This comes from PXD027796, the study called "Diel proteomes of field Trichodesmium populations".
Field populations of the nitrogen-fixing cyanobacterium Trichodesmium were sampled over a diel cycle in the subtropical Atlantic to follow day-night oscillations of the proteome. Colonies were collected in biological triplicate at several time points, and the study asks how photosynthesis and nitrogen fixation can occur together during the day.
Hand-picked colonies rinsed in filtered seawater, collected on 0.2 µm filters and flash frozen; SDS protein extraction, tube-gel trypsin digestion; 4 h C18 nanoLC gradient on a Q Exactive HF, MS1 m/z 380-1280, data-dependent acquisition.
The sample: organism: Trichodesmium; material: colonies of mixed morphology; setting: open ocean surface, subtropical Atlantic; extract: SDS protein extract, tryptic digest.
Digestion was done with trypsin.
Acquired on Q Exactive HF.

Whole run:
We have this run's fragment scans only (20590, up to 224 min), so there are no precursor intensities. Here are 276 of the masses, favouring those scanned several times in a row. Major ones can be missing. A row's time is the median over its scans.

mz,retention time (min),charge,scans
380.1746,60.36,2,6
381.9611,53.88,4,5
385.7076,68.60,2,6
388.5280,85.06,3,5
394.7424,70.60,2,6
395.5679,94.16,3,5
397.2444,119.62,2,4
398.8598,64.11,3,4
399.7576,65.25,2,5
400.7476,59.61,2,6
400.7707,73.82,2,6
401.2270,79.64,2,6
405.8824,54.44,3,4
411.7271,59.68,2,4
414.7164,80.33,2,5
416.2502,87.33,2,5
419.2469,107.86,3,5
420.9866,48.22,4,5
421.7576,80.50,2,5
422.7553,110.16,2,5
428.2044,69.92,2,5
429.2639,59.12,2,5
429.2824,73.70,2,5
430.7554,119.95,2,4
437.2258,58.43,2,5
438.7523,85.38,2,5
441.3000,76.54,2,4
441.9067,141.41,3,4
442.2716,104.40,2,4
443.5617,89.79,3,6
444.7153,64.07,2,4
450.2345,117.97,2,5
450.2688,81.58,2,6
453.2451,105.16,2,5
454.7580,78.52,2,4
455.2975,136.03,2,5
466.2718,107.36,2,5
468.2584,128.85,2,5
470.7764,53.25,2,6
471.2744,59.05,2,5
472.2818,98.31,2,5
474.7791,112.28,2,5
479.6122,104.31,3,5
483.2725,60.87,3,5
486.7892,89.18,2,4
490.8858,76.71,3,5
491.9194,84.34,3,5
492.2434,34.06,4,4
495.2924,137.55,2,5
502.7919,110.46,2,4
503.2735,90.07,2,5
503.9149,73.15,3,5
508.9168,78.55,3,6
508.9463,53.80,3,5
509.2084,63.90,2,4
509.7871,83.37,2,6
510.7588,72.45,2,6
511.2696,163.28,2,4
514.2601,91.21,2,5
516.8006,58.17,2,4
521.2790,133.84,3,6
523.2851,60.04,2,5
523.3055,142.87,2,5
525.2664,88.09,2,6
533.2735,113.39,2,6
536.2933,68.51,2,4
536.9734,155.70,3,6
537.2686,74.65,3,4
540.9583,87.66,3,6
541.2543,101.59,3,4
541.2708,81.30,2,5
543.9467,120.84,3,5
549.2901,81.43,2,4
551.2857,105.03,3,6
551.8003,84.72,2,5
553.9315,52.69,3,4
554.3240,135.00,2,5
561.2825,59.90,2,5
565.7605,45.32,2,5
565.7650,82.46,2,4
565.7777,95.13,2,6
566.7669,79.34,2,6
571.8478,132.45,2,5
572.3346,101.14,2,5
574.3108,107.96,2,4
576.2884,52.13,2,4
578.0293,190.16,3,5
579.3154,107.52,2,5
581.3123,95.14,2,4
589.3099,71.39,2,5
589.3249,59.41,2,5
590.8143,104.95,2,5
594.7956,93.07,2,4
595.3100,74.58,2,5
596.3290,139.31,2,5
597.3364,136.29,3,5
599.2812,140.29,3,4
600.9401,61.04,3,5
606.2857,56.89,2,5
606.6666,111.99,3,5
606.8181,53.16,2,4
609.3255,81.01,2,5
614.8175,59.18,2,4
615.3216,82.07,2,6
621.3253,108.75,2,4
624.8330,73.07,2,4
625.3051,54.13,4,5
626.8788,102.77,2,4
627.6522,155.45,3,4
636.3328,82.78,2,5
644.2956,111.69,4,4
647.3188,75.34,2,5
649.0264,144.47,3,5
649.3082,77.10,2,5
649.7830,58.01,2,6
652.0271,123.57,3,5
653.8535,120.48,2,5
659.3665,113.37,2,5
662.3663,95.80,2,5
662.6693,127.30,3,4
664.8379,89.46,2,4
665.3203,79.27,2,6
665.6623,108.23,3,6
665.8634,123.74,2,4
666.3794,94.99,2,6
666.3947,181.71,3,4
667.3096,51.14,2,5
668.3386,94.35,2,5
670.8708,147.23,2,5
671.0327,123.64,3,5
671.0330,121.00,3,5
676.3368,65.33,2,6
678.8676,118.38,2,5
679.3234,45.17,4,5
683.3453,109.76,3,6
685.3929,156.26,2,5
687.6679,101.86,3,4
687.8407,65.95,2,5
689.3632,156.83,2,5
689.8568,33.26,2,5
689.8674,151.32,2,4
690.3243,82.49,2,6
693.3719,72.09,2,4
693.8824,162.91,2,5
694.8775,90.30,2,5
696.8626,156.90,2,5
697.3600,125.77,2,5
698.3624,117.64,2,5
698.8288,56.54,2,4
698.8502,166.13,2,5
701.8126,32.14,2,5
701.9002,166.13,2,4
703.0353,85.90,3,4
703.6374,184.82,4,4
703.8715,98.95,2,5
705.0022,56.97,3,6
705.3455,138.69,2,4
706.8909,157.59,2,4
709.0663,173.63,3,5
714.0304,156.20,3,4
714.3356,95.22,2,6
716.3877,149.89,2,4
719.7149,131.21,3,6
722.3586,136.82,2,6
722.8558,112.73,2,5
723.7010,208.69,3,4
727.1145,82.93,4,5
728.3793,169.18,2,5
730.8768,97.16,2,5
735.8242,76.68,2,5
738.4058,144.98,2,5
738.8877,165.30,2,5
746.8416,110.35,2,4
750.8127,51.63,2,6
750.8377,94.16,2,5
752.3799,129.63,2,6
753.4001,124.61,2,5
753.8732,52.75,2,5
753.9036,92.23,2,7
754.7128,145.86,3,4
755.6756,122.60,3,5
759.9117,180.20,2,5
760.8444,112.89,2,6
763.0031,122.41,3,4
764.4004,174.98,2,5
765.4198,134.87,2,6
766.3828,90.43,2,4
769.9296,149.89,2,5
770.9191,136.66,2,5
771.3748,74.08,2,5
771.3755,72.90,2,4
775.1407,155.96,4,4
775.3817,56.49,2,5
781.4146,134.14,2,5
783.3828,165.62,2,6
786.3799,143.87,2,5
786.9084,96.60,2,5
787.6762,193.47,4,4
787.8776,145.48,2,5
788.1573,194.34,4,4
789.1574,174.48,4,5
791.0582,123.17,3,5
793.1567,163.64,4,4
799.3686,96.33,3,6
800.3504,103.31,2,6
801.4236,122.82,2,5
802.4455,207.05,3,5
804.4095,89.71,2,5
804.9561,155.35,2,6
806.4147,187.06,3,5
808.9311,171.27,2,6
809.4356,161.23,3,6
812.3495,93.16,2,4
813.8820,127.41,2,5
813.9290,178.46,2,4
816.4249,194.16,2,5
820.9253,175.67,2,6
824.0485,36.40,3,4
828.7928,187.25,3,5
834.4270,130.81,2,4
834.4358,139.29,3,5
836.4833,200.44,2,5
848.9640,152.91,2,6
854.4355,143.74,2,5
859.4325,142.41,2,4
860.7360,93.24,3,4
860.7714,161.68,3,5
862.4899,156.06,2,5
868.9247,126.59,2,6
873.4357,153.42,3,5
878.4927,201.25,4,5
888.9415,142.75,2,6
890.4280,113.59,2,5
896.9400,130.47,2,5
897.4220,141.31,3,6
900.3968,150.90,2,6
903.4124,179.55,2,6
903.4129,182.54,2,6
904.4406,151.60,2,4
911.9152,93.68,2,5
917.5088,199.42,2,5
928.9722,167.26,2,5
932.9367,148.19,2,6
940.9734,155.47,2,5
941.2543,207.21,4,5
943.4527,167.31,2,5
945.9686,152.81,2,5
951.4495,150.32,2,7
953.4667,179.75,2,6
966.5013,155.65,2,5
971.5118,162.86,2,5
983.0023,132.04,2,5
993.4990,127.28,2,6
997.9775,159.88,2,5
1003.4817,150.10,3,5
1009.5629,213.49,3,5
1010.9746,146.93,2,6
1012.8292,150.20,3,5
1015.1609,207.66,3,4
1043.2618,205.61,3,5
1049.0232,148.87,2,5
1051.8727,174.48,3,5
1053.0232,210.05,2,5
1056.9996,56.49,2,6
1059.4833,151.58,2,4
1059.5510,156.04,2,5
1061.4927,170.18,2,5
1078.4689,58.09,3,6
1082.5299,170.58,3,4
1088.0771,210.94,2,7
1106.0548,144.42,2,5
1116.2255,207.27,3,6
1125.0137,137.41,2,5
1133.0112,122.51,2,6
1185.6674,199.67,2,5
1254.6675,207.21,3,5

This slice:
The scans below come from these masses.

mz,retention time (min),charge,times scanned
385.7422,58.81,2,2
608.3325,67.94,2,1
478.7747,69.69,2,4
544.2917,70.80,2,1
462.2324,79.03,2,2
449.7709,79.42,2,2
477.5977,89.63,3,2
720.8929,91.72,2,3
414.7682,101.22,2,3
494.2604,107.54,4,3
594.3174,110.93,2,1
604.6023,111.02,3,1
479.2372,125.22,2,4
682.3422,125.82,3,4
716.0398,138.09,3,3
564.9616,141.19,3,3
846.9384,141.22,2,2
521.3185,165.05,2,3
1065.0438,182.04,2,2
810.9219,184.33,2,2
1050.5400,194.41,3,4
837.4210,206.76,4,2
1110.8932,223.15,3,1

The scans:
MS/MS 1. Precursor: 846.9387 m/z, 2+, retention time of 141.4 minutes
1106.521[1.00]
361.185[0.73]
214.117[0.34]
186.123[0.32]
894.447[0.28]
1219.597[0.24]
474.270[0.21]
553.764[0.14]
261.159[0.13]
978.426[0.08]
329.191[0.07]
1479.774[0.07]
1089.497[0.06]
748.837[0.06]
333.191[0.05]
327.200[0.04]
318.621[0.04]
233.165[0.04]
ID: NVFLLPDGNGEFSRK (90%)
Marked peaks:
1106.521[1.00] = y10+
361.185[0.73] = b3+
214.117[0.34] = b2+
186.123[0.32] = a2+
894.447[0.28] = y8+
1219.597[0.24] = y11+
474.270[0.21] = b4+
553.764[0.14] = y10++
261.159[0.13] = internal FL
978.426[0.08] = unassigned
329.191[0.07] = unassigned
1479.774[0.07] = y13+
1089.497[0.06] = y10-NH3+
748.837[0.06] = unassigned
333.191[0.05] = a3+
327.200[0.04] = unassigned
318.621[0.04] = unassigned
233.165[0.04] = internal FL-CO

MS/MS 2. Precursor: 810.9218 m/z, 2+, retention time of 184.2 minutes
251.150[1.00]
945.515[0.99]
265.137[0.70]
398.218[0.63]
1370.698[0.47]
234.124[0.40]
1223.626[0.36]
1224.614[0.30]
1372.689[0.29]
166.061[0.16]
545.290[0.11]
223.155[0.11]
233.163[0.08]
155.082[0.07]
ID: unknown

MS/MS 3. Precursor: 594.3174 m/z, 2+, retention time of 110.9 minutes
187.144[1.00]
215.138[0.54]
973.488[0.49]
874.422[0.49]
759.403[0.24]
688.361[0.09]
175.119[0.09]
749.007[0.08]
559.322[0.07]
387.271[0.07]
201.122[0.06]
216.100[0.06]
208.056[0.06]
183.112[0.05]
ID: TLVDAEGDVLR (99%)
Marked peaks:
187.144[1.00] = a2+
215.138[0.54] = b2+
973.488[0.49] = y9+
874.422[0.49] = y8+
759.403[0.24] = y7+
688.361[0.09] = y6+
175.119[0.09] = y1+
749.007[0.08] = unassigned
559.322[0.07] = y5+
387.271[0.07] = y3+
201.122[0.06] = unassigned
216.100[0.06] = unassigned
208.056[0.06] = unassigned
183.112[0.05] = unassigned

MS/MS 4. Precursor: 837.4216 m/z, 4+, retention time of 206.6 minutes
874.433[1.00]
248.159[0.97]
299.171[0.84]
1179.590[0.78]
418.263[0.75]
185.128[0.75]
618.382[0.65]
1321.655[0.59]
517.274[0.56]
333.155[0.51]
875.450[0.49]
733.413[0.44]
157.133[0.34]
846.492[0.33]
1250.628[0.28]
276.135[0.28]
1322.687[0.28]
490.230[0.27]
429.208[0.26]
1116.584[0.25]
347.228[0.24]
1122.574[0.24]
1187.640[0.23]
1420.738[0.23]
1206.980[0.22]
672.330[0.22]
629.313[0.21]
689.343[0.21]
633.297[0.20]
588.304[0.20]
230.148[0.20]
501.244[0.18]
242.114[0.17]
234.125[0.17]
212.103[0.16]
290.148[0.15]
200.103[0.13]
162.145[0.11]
ID: ALNFAATNAFQAAQTFSTAVAAGM[Oxidation]ELDSIAVTK (99%)
Marked peaks:
874.433[1.00] = b9+
248.159[0.97] = y2+
299.171[0.84] = b3+
1179.590[0.78] = y11+
418.263[0.75] = y4+
185.128[0.75] = b2+
618.382[0.65] = y6+
1321.655[0.59] = y13+
517.274[0.56] = b5+
333.155[0.51] = internal NFA
875.450[0.49] = unassigned
733.413[0.44] = y7+
157.133[0.34] = a2+
846.492[0.33] = y8+
1250.628[0.28] = y12+
276.135[0.28] = internal FQ
1322.687[0.28] = unassigned
490.230[0.27] = unassigned
429.208[0.26] = b4-NH3+
1116.584[0.25] = unassigned
347.228[0.24] = y3+
1122.574[0.24] = y10+
1187.640[0.23] = unassigned
1420.738[0.23] = y14+
1206.980[0.22] = unassigned
672.330[0.22] = b7-NH3+
629.313[0.21] = unassigned
689.343[0.21] = unassigned
633.297[0.20] = unassigned
588.304[0.20] = b6+
230.148[0.20] = y2-H2O+
501.244[0.18] = unassigned
242.114[0.17] = unassigned
234.125[0.17] = unassigned
212.103[0.16] = unassigned
290.148[0.15] = internal FAA
200.103[0.13] = internal QA
162.145[0.11] = unassigned

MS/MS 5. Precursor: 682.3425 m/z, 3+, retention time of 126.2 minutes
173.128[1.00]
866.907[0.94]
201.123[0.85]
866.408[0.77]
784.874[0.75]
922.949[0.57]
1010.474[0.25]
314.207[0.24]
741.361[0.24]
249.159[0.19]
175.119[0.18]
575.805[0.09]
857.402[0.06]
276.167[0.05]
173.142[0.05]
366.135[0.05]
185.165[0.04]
ID: no peptide assigned

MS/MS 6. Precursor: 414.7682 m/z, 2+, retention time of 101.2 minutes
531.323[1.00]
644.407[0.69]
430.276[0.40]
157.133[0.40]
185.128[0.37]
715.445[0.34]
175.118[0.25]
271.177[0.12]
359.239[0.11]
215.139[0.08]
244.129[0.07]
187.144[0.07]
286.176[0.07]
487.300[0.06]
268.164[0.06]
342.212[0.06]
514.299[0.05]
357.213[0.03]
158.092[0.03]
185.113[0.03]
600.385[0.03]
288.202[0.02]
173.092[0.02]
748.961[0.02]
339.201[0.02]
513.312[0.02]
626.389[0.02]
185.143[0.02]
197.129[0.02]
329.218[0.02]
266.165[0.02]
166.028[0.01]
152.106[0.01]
ID: LAITAAIR (99%)
Marked peaks:
531.323[1.00] = y5+
644.407[0.69] = y6+
430.276[0.40] = y4+
157.133[0.40] = a2+
185.128[0.37] = b2+
715.445[0.34] = y7+
175.118[0.25] = y1+
271.177[0.12] = y2-NH3+
359.239[0.11] = y3+
215.139[0.08] = internal IT
244.129[0.07] = internal TAA
187.144[0.07] = internal IT-CO
286.176[0.07] = internal AIT
487.300[0.06] = unassigned
268.164[0.06] = internal AIT-H2O
342.212[0.06] = y3-NH3+
514.299[0.05] = y5-NH3+
357.213[0.03] = internal AITA
158.092[0.03] = y1-NH3+
185.113[0.03] = unassigned
600.385[0.03] = unassigned
288.202[0.02] = y2+
173.092[0.02] = internal TA
748.961[0.02] = unassigned
339.201[0.02] = unassigned
513.312[0.02] = y5-H2O+
626.389[0.02] = unassigned
185.143[0.02] = unassigned
197.129[0.02] = internal IT-H2O
329.218[0.02] = unassigned
266.165[0.02] = y5++
166.028[0.01] = unassigned
152.106[0.01] = unassigned

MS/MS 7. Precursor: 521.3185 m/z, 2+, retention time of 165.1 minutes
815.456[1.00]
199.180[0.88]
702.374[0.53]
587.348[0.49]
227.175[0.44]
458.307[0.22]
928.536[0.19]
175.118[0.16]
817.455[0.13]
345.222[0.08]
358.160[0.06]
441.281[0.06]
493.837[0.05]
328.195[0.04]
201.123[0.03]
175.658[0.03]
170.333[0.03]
ID: LLLDEIGLR (99%)
Marked peaks:
815.456[1.00] = y7+
199.180[0.88] = a2+
702.374[0.53] = y6+
587.348[0.49] = y5+
227.175[0.44] = b2+
458.307[0.22] = y4+
928.536[0.19] = y8+
175.118[0.16] = y1+
817.455[0.13] = unassigned
345.222[0.08] = y3+
358.160[0.06] = internal LDE
441.281[0.06] = y4-NH3+
493.837[0.05] = unassigned
328.195[0.04] = y3-NH3+
201.123[0.03] = unassigned
175.658[0.03] = unassigned
170.333[0.03] = unassigned

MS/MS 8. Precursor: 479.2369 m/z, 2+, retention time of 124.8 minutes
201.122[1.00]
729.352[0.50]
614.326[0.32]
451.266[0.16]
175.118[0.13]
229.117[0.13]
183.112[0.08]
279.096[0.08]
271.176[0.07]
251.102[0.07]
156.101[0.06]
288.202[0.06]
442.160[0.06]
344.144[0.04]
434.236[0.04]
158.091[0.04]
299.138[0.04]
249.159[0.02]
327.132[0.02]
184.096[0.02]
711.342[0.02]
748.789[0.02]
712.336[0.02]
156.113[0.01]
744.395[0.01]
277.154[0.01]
ID: DLDYYLR (85%)
Marked peaks:
201.122[1.00] = a2+
729.352[0.50] = y5+
614.326[0.32] = y4+
451.266[0.16] = y3+
175.118[0.13] = y1+
229.117[0.13] = b2+
183.112[0.08] = unassigned
279.096[0.08] = internal DY
271.176[0.07] = y2-NH3+
251.102[0.07] = internal DY-CO
156.101[0.06] = unassigned
288.202[0.06] = y2+
442.160[0.06] = internal DYY
344.144[0.04] = b3+
434.236[0.04] = y3-NH3+
158.091[0.04] = y1-NH3+
299.138[0.04] = internal YY-CO
249.159[0.02] = internal YL-CO
327.132[0.02] = internal YY
184.096[0.02] = unassigned
711.342[0.02] = y5-H2O+
748.789[0.02] = unassigned
712.336[0.02] = unassigned
156.113[0.01] = unassigned
744.395[0.01] = unassigned
277.154[0.01] = internal YL

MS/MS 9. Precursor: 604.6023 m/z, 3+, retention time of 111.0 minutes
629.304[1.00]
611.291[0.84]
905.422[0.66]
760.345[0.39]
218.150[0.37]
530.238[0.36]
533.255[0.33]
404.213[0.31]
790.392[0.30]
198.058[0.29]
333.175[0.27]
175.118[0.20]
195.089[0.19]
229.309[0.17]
ID: HGFTSVMM[Oxidation]DGSLEADAK (98%)
Marked peaks:
629.304[1.00] = b6+
611.291[0.84] = b6-H2O+
905.422[0.66] = y9+
760.345[0.39] = b7+
218.150[0.37] = y2+
530.238[0.36] = b5+
533.255[0.33] = y5+
404.213[0.31] = y4+
790.392[0.30] = y8+
198.058[0.29] = unassigned
333.175[0.27] = y3+
175.118[0.20] = unassigned
195.089[0.19] = b2+
229.309[0.17] = unassigned

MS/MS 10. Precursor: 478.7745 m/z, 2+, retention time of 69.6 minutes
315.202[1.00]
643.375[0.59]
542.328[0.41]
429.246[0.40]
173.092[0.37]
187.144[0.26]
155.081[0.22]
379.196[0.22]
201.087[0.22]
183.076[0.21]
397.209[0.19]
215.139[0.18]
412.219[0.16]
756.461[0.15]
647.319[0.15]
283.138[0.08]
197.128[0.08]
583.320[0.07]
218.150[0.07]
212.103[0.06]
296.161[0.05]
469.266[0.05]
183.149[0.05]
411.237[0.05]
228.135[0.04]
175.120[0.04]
ID: EALTINPAK (99%)
Marked peaks:
315.202[1.00] = y3+
643.375[0.59] = y6+
542.328[0.41] = y5+
429.246[0.40] = y4+
173.092[0.37] = a2+
187.144[0.26] = internal LT-CO
155.081[0.22] = unassigned
379.196[0.22] = unassigned
201.087[0.22] = b2+
183.076[0.21] = b2-H2O+
397.209[0.19] = b4-H2O+
215.139[0.18] = internal LT
412.219[0.16] = y4-NH3+
756.461[0.15] = y7+
647.319[0.15] = unassigned
283.138[0.08] = internal NPA
197.128[0.08] = internal LT-H2O
583.320[0.07] = unassigned
218.150[0.07] = y2+
212.103[0.06] = internal NP
296.161[0.05] = b3-H2O+
469.266[0.05] = unassigned
183.149[0.05] = unassigned
411.237[0.05] = y4-H2O+
228.135[0.04] = internal IN
175.120[0.04] = unassigned

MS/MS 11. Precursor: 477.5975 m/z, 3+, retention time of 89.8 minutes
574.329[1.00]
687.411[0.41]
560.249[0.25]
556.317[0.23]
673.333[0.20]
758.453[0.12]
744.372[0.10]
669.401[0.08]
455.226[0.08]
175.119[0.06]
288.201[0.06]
ID: KE[Methyl]QC[Carbamidomethyl]LALGTQLR (65%) or K[Methyl]EQC[Carbamidomethyl]LALGTQLR (20%)
Marked peaks (best match):
574.329[1.00] = y5+
687.411[0.41] = y6+
560.249[0.25] = b4+
556.317[0.23] = y5-H2O+
673.333[0.20] = b5+
758.453[0.12] = y7+
744.372[0.10] = b6+
669.401[0.08] = y6-H2O+
455.226[0.08] = unassigned
175.119[0.06] = y1+
288.201[0.06] = y2+

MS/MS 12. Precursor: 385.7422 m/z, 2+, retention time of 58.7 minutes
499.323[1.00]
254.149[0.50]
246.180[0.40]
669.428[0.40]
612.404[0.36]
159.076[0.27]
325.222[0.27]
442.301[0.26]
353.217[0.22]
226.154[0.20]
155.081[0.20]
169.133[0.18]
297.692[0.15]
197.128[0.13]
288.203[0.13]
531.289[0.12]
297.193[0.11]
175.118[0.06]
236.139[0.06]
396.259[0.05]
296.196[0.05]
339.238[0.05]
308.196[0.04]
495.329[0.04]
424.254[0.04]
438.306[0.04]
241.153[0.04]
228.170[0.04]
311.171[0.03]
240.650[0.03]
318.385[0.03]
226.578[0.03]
ID: TGIGPVVK (99%)
Marked peaks:
499.323[1.00] = y5+
254.149[0.50] = b3-H2O+
246.180[0.40] = y2+
669.428[0.40] = y7+
612.404[0.36] = y6+
159.076[0.27] = b2+
325.222[0.27] = unassigned
442.301[0.26] = y4+
353.217[0.22] = internal GPVV
226.154[0.20] = unassigned
155.081[0.20] = internal GP
169.133[0.18] = internal PV-CO
297.692[0.15] = unassigned
197.128[0.13] = internal PV
288.203[0.13] = unassigned
531.289[0.12] = unassigned
297.193[0.11] = unassigned
175.118[0.06] = unassigned
236.139[0.06] = unassigned
396.259[0.05] = unassigned
296.196[0.05] = internal PVV
339.238[0.05] = unassigned
308.196[0.04] = unassigned
495.329[0.04] = unassigned
424.254[0.04] = unassigned
438.306[0.04] = unassigned
241.153[0.04] = unassigned
228.170[0.04] = y2-H2O+
311.171[0.03] = b4-H2O+
240.650[0.03] = unassigned
318.385[0.03] = unassigned
226.578[0.03] = unassigned

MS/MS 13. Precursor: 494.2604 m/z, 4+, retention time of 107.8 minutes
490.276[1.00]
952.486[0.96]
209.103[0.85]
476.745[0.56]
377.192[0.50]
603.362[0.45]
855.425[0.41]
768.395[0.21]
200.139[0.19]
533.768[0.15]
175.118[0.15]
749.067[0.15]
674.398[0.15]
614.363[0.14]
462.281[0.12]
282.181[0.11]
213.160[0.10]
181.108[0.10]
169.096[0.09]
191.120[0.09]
ID: HAPAILAFSNPSTNSYKR (99%)
Marked peaks:
490.276[1.00] = b5+
952.486[0.96] = y8+
209.103[0.85] = b2+
476.745[0.56] = y8++
377.192[0.50] = b4+
603.362[0.45] = b6+
855.425[0.41] = y7+
768.395[0.21] = y6+
200.139[0.19] = unassigned
533.768[0.15] = y9++
175.118[0.15] = y1+
749.067[0.15] = unassigned
674.398[0.15] = b7+
614.363[0.14] = unassigned
462.281[0.12] = a5+
282.181[0.11] = internal PAI
213.160[0.10] = unassigned
181.108[0.10] = a2+
169.096[0.09] = internal AP
191.120[0.09] = unassigned

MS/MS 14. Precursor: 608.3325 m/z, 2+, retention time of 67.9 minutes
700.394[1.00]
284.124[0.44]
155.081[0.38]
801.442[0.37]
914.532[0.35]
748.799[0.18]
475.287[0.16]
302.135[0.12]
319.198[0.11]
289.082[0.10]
ID: ATELTPQGVTAK (90%)
Marked peaks:
700.394[1.00] = y7+
284.124[0.44] = b3-H2O+
155.081[0.38] = b2-H2O+
801.442[0.37] = y8+
914.532[0.35] = y9+
748.799[0.18] = unassigned
475.287[0.16] = y5+
302.135[0.12] = b3+
319.198[0.11] = y3+
289.082[0.10] = unassigned

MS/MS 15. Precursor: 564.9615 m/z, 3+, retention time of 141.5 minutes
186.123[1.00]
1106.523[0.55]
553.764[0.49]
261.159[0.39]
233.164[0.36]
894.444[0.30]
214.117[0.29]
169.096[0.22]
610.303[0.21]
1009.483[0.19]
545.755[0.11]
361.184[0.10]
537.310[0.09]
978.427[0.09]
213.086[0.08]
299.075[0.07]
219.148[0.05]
The same neutral mass as scan 1, in a different charge state and at about the same time. Shared peaks include that scan's b2+, b3+, y8+, y10+ and y10++.
ID: NVFLLPDGNGEFSRK (99%)
Marked peaks:
186.123[1.00] = a2+
1106.523[0.55] = y10+
553.764[0.49] = y10++
261.159[0.39] = internal FL
233.164[0.36] = internal FL-CO
894.444[0.30] = y8+
214.117[0.29] = b2+
169.096[0.22] = unassigned
610.303[0.21] = y11++
1009.483[0.19] = y9+
545.755[0.11] = unassigned
361.184[0.10] = b3+
537.310[0.09] = y4+
978.427[0.09] = unassigned
213.086[0.08] = internal PD
299.075[0.07] = unassigned
219.148[0.05] = unassigned

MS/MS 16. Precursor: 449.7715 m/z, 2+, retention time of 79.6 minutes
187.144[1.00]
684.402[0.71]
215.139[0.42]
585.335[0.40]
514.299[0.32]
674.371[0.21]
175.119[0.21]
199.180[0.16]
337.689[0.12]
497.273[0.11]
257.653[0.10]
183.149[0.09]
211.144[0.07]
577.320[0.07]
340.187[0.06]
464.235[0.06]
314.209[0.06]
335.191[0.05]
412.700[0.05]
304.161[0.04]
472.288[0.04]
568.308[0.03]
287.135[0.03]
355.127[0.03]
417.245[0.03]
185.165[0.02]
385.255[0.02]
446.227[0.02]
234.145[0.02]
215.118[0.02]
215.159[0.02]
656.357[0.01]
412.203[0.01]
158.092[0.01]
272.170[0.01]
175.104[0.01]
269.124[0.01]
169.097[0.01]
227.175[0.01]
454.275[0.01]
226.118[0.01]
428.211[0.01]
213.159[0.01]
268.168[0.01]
ID: TIVAPLER (99%)
Marked peaks:
187.144[1.00] = a2+
684.402[0.71] = y6+
215.139[0.42] = b2+
585.335[0.40] = y5+
514.299[0.32] = y4+
674.371[0.21] = unassigned
175.119[0.21] = y1+
199.180[0.16] = unassigned
337.689[0.12] = unassigned
497.273[0.11] = y4-NH3+
257.653[0.10] = y4++
183.149[0.09] = internal PL-CO
211.144[0.07] = internal PL
577.320[0.07] = unassigned
340.187[0.06] = internal PLE
464.235[0.06] = unassigned
314.209[0.06] = b3+
335.191[0.05] = unassigned
412.700[0.05] = unassigned
304.161[0.04] = y2+
472.288[0.04] = unassigned
568.308[0.03] = y5-NH3+
287.135[0.03] = y2-NH3+
355.127[0.03] = unassigned
417.245[0.03] = y3+
185.165[0.02] = internal IV-CO
385.255[0.02] = unassigned
446.227[0.02] = unassigned
234.145[0.02] = unassigned
215.118[0.02] = unassigned
215.159[0.02] = unassigned
656.357[0.01] = unassigned
412.203[0.01] = unassigned
158.092[0.01] = y1-NH3+
272.170[0.01] = unassigned
175.104[0.01] = unassigned
269.124[0.01] = unassigned
169.097[0.01] = internal AP
227.175[0.01] = unassigned
454.275[0.01] = unassigned
226.118[0.01] = unassigned
428.211[0.01] = unassigned
213.159[0.01] = internal IV
268.168[0.01] = internal VAP

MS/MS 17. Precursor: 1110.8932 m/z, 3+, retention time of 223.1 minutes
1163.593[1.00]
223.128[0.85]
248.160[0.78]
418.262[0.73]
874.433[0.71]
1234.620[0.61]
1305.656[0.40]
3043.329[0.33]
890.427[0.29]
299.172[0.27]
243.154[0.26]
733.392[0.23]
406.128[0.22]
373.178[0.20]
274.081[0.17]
Compared with scan 4, the neutral mass is about 16.00 Da lighter. Recurring here: that scan's b3+, b9+, y2+ and y4+. Moved by the same mass: that scan's y11+ to 1163.593, y12+ to 1234.620, y13+ to 1305.656.
ID: ALNFAATNAFQAAQTFSTAVAAGMELDSIAVTK (60%)
Marked peaks:
1163.593[1.00] = y11+
223.128[0.85] = unassigned
248.160[0.78] = y2+
418.262[0.73] = y4+
874.433[0.71] = b9+
1234.620[0.61] = y12+
1305.656[0.40] = y13+
3043.329[0.33] = unassigned
890.427[0.29] = unassigned
299.172[0.27] = b3+
243.154[0.26] = unassigned
733.392[0.23] = y7+
406.128[0.22] = unassigned
373.178[0.20] = unassigned
274.081[0.17] = unassigned

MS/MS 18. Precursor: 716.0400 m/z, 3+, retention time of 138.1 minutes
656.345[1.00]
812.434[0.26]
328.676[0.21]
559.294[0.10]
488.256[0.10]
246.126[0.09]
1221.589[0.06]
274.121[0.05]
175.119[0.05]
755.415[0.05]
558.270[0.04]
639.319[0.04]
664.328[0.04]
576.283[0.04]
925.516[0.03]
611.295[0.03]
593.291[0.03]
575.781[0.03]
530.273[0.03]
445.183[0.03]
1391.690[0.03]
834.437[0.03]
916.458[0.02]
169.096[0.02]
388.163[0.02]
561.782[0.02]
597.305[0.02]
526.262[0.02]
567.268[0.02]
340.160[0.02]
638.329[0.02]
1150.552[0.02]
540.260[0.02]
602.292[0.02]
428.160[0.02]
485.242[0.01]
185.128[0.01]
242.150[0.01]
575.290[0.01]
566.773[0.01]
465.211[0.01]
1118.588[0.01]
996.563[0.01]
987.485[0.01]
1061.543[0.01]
ID: C[Carbamidomethyl]LNGLKETYAALGVPAGNAAR (99%)
Marked peaks:
656.345[1.00] = y7+
812.434[0.26] = y9+
328.676[0.21] = y7++
559.294[0.10] = y6+
488.256[0.10] = y5+
246.126[0.09] = a2+
1221.589[0.06] = b11+
274.121[0.05] = b2+
175.119[0.05] = y1+
755.415[0.05] = y8+
558.270[0.04] = b5+
639.319[0.04] = y7-NH3+
664.328[0.04] = unassigned
576.283[0.04] = b10++ 13C
925.516[0.03] = y10+
611.295[0.03] = b11++
593.291[0.03] = unassigned
575.781[0.03] = b10++
530.273[0.03] = a5+
445.183[0.03] = b4+
1391.690[0.03] = b13+
834.437[0.03] = unassigned
916.458[0.02] = b8+
169.096[0.02] = internal PA
388.163[0.02] = b3+
561.782[0.02] = unassigned
597.305[0.02] = unassigned
526.262[0.02] = unassigned
567.268[0.02] = b10-NH3++
340.160[0.02] = internal PAGN
638.329[0.02] = unassigned
1150.552[0.02] = b10+
540.260[0.02] = b9++
602.292[0.02] = b11-H2O++
428.160[0.02] = b4-NH3+
485.242[0.01] = unassigned
185.128[0.01] = internal AL
242.150[0.01] = internal ALG
575.290[0.01] = unassigned
566.773[0.01] = b10-H2O++
465.211[0.01] = unassigned
1118.588[0.01] = unassigned
996.563[0.01] = y11+
987.485[0.01] = unassigned
1061.543[0.01] = unassigned

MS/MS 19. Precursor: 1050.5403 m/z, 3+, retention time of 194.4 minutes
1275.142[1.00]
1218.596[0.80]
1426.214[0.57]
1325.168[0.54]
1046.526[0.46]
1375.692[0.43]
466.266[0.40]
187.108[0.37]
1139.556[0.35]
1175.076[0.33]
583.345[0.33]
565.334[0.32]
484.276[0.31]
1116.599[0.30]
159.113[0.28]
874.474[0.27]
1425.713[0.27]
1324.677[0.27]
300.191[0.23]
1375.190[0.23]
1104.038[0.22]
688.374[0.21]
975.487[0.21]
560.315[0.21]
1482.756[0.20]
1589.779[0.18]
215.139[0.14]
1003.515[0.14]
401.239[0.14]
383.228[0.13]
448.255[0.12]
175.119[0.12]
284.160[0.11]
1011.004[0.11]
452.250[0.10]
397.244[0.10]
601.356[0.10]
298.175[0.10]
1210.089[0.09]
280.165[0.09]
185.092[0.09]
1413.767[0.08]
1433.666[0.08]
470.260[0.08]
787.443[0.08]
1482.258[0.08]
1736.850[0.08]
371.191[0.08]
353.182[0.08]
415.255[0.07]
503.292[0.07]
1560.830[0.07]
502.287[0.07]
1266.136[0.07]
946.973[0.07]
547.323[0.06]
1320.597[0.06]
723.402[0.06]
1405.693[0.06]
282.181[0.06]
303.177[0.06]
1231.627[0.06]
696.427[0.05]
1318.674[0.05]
ID: SVITTVVTAADAAGRFPSSSDLESVQGSIQR (99%)
Marked peaks:
1275.142[1.00] = y25++
1218.596[0.80] = unassigned
1426.214[0.57] = y28++ 13C
1325.168[0.54] = y26++ 13C
1046.526[0.46] = y20++
1375.692[0.43] = y27++ 13C
466.266[0.40] = unassigned
187.108[0.37] = b2+
1139.556[0.35] = y22++
1175.076[0.33] = y23++
583.345[0.33] = b6-H2O+
565.334[0.32] = unassigned
484.276[0.31] = b5-H2O+
1116.599[0.30] = y10+
159.113[0.28] = a2+
874.474[0.27] = y8+
1425.713[0.27] = y28++
1324.677[0.27] = y26++
300.191[0.23] = b3+
1375.190[0.23] = y27++
1104.038[0.22] = y21++
688.374[0.21] = y6+
975.487[0.21] = y18++
560.315[0.21] = y5+
1482.756[0.20] = y29++ 13C
1589.779[0.18] = y15+
215.139[0.14] = internal IT
1003.515[0.14] = y9+
401.239[0.14] = b4+
383.228[0.13] = b4-H2O+
448.255[0.12] = unassigned
175.119[0.12] = y1+
284.160[0.11] = unassigned
1011.004[0.11] = y19++
452.250[0.10] = unassigned
397.244[0.10] = unassigned
601.356[0.10] = b6+
298.175[0.10] = unassigned
1210.089[0.09] = unassigned
280.165[0.09] = unassigned
185.092[0.09] = internal PS
1413.767[0.08] = b15+
1433.666[0.08] = unassigned
470.260[0.08] = unassigned
787.443[0.08] = y7+
1482.258[0.08] = y29++
1736.850[0.08] = y16+
371.191[0.08] = unassigned
353.182[0.08] = unassigned
415.255[0.07] = internal VITT
503.292[0.07] = y4+
1560.830[0.07] = b16+
502.287[0.07] = b5+
1266.136[0.07] = y25-H2O++
946.973[0.07] = y17++
547.323[0.06] = unassigned
1320.597[0.06] = unassigned
723.402[0.06] = unassigned
1405.693[0.06] = y13+
282.181[0.06] = b3-H2O+
303.177[0.06] = y2+
1231.627[0.06] = y11+
696.427[0.05] = unassigned
1318.674[0.05] = unassigned

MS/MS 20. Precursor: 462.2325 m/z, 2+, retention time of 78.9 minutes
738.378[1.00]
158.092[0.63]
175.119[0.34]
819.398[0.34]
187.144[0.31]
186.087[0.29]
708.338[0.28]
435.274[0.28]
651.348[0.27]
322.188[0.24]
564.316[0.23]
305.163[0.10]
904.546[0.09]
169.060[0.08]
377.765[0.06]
ID: NASSELFR (99%)
Marked peaks:
738.378[1.00] = y6+
158.092[0.63] = a2+
175.119[0.34] = y1+
819.398[0.34] = unassigned
187.144[0.31] = unassigned
186.087[0.29] = b2+
708.338[0.28] = unassigned
435.274[0.28] = y3+
651.348[0.27] = y5+
322.188[0.24] = y2+
564.316[0.23] = y4+
305.163[0.10] = y2-NH3+
904.546[0.09] = unassigned
169.060[0.08] = b2-NH3+
377.765[0.06] = unassigned

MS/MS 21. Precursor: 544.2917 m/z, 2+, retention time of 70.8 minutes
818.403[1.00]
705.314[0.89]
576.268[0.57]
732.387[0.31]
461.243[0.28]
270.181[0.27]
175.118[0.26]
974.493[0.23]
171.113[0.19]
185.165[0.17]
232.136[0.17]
ID: LGVIED[Methyl]SANR (60%) or LGVIEDSANR[Methyl] (25%)
Marked peaks (best match):
818.403[1.00] = y7+
705.314[0.89] = y6+
576.268[0.57] = y5+
732.387[0.31] = unassigned
461.243[0.28] = unassigned
270.181[0.27] = b3+
175.118[0.26] = y1+
974.493[0.23] = y9+
171.113[0.19] = b2+
185.165[0.17] = unassigned
232.136[0.17] = unassigned

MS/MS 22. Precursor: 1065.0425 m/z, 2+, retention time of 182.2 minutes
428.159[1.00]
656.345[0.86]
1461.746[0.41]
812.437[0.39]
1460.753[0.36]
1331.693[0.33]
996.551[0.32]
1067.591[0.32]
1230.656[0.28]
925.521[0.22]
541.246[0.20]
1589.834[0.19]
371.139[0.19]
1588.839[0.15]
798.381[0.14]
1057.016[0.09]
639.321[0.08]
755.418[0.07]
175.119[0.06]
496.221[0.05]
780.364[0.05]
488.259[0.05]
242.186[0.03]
Compared with scan 18, this peptide measures about 17.03 Da lighter. Shared peaks include that scan's y1+, y5+, y7+, y8+, y9+, y10+ and y11+. Moved by the same mass: scan 18's b3+ to 371.139, b4+ to 428.159, b5+ to 541.246.
ID: C[Carbamidomethyl]LN[Ammonia-loss]GLKETYAALGVPAGNAAR (75%)
Marked peaks:
428.159[1.00] = b4+
656.345[0.86] = y7+
1461.746[0.41] = y15+ 13C
812.437[0.39] = y9+
1460.753[0.36] = y15+
1331.693[0.33] = y14+
996.551[0.32] = y11+
1067.591[0.32] = y12+
1230.656[0.28] = y13+
925.521[0.22] = y10+
541.246[0.20] = b5+
1589.834[0.19] = y16+ 13C
371.139[0.19] = b3+
1588.839[0.15] = y16+
798.381[0.14] = b7+
1057.016[0.09] = unassigned
639.321[0.08] = y7-NH3+
755.418[0.07] = y8+
175.119[0.06] = y1+
496.221[0.05] = unassigned
780.364[0.05] = b7-H2O+
488.259[0.05] = y5+
242.186[0.03] = internal LK

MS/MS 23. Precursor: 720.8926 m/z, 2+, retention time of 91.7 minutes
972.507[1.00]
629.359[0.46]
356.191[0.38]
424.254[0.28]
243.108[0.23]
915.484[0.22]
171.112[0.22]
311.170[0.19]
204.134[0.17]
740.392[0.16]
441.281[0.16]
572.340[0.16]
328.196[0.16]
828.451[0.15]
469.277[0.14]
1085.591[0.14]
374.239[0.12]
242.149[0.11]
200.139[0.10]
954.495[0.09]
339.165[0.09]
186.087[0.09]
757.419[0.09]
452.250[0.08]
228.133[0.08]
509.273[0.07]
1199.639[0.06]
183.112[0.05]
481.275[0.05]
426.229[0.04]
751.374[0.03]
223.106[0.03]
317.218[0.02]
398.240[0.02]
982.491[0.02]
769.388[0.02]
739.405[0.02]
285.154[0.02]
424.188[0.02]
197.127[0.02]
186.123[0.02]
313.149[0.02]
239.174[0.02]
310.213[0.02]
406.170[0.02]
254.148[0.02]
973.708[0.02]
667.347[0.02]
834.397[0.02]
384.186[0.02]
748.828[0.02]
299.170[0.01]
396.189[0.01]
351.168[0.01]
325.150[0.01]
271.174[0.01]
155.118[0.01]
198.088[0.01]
ID: LGANIGSAQGPTGLGK (99%)
Marked peaks:
972.507[1.00] = y11+
629.359[0.46] = y7+
356.191[0.38] = b4+
424.254[0.28] = unassigned
243.108[0.23] = internal GAN
915.484[0.22] = y10+
171.112[0.22] = b2+
311.170[0.19] = unassigned
204.134[0.17] = y2+
740.392[0.16] = y8-NH3+
441.281[0.16] = a5+
572.340[0.16] = y6+
328.196[0.16] = a4+
828.451[0.15] = y9+
469.277[0.14] = b5+
1085.591[0.14] = y12+
374.239[0.12] = y4+
242.149[0.11] = b3+
200.139[0.10] = internal NI-CO
954.495[0.09] = y11-H2O+
339.165[0.09] = b4-NH3+
186.087[0.09] = internal AN
757.419[0.09] = y8+
452.250[0.08] = b5-NH3+
228.133[0.08] = internal NI
509.273[0.07] = b6-NH3+
1199.639[0.06] = y13+
183.112[0.05] = unassigned
481.275[0.05] = unassigned
426.229[0.04] = unassigned
751.374[0.03] = unassigned
223.106[0.03] = unassigned
317.218[0.02] = y3+
398.240[0.02] = unassigned
982.491[0.02] = unassigned
769.388[0.02] = unassigned
739.405[0.02] = y8-H2O+
285.154[0.02] = internal NIG
424.188[0.02] = unassigned
197.127[0.02] = unassigned
186.123[0.02] = y2-H2O+
313.149[0.02] = internal GPTG
239.174[0.02] = unassigned
310.213[0.02] = unassigned
406.170[0.02] = unassigned
254.148[0.02] = unassigned
973.708[0.02] = unassigned
667.347[0.02] = unassigned
834.397[0.02] = unassigned
384.186[0.02] = internal QGPT
748.828[0.02] = unassigned
299.170[0.01] = internal ANI
396.189[0.01] = unassigned
351.168[0.01] = unassigned
325.150[0.01] = unassigned
271.174[0.01] = unassigned
155.118[0.01] = unassigned
198.088[0.01] = unassigned

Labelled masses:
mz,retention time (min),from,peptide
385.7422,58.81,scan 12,TGIGPVVK
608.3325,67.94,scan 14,ATELTPQGVTAK
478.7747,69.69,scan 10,EALTINPAK
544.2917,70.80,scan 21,LGVIED[Methyl]SANR (site uncertain)
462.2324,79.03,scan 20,NASSELFR
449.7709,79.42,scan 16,TIVAPLER
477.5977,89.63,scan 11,KE[Methyl]QC[Carbamidomethyl]LALGTQLR (site uncertain)
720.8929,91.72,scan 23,LGANIGSAQGPTGLGK
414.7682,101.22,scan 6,LAITAAIR
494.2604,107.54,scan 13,HAPAILAFSNPSTNSYKR
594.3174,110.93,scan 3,TLVDAEGDVLR
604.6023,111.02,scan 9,HGFTSVMM[Oxidation]DGSLEADAK
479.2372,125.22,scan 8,DLDYYLR
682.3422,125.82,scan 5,unknown
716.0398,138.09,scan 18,C[Carbamidomethyl]LNGLKETYAALGVPAGNAAR
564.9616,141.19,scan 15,NVFLLPDGNGEFSRK
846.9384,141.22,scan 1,NVFLLPDGNGEFSRK
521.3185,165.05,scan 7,LLLDEIGLR
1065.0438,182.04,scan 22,C[Carbamidomethyl]LN[Ammonia-loss]GLKETYAALGVPAGNAAR (uncertain)
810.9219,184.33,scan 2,unknown
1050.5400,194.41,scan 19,SVITTVVTAADAAGRFPSSSDLESVQGSIQR
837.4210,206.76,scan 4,ALNFAATNAFQAAQTFSTAVAAGM[Oxidation]ELDSIAVTK
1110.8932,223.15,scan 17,ALNFAATNAFQAAQTFSTAVAAGMELDSIAVTK (uncertain)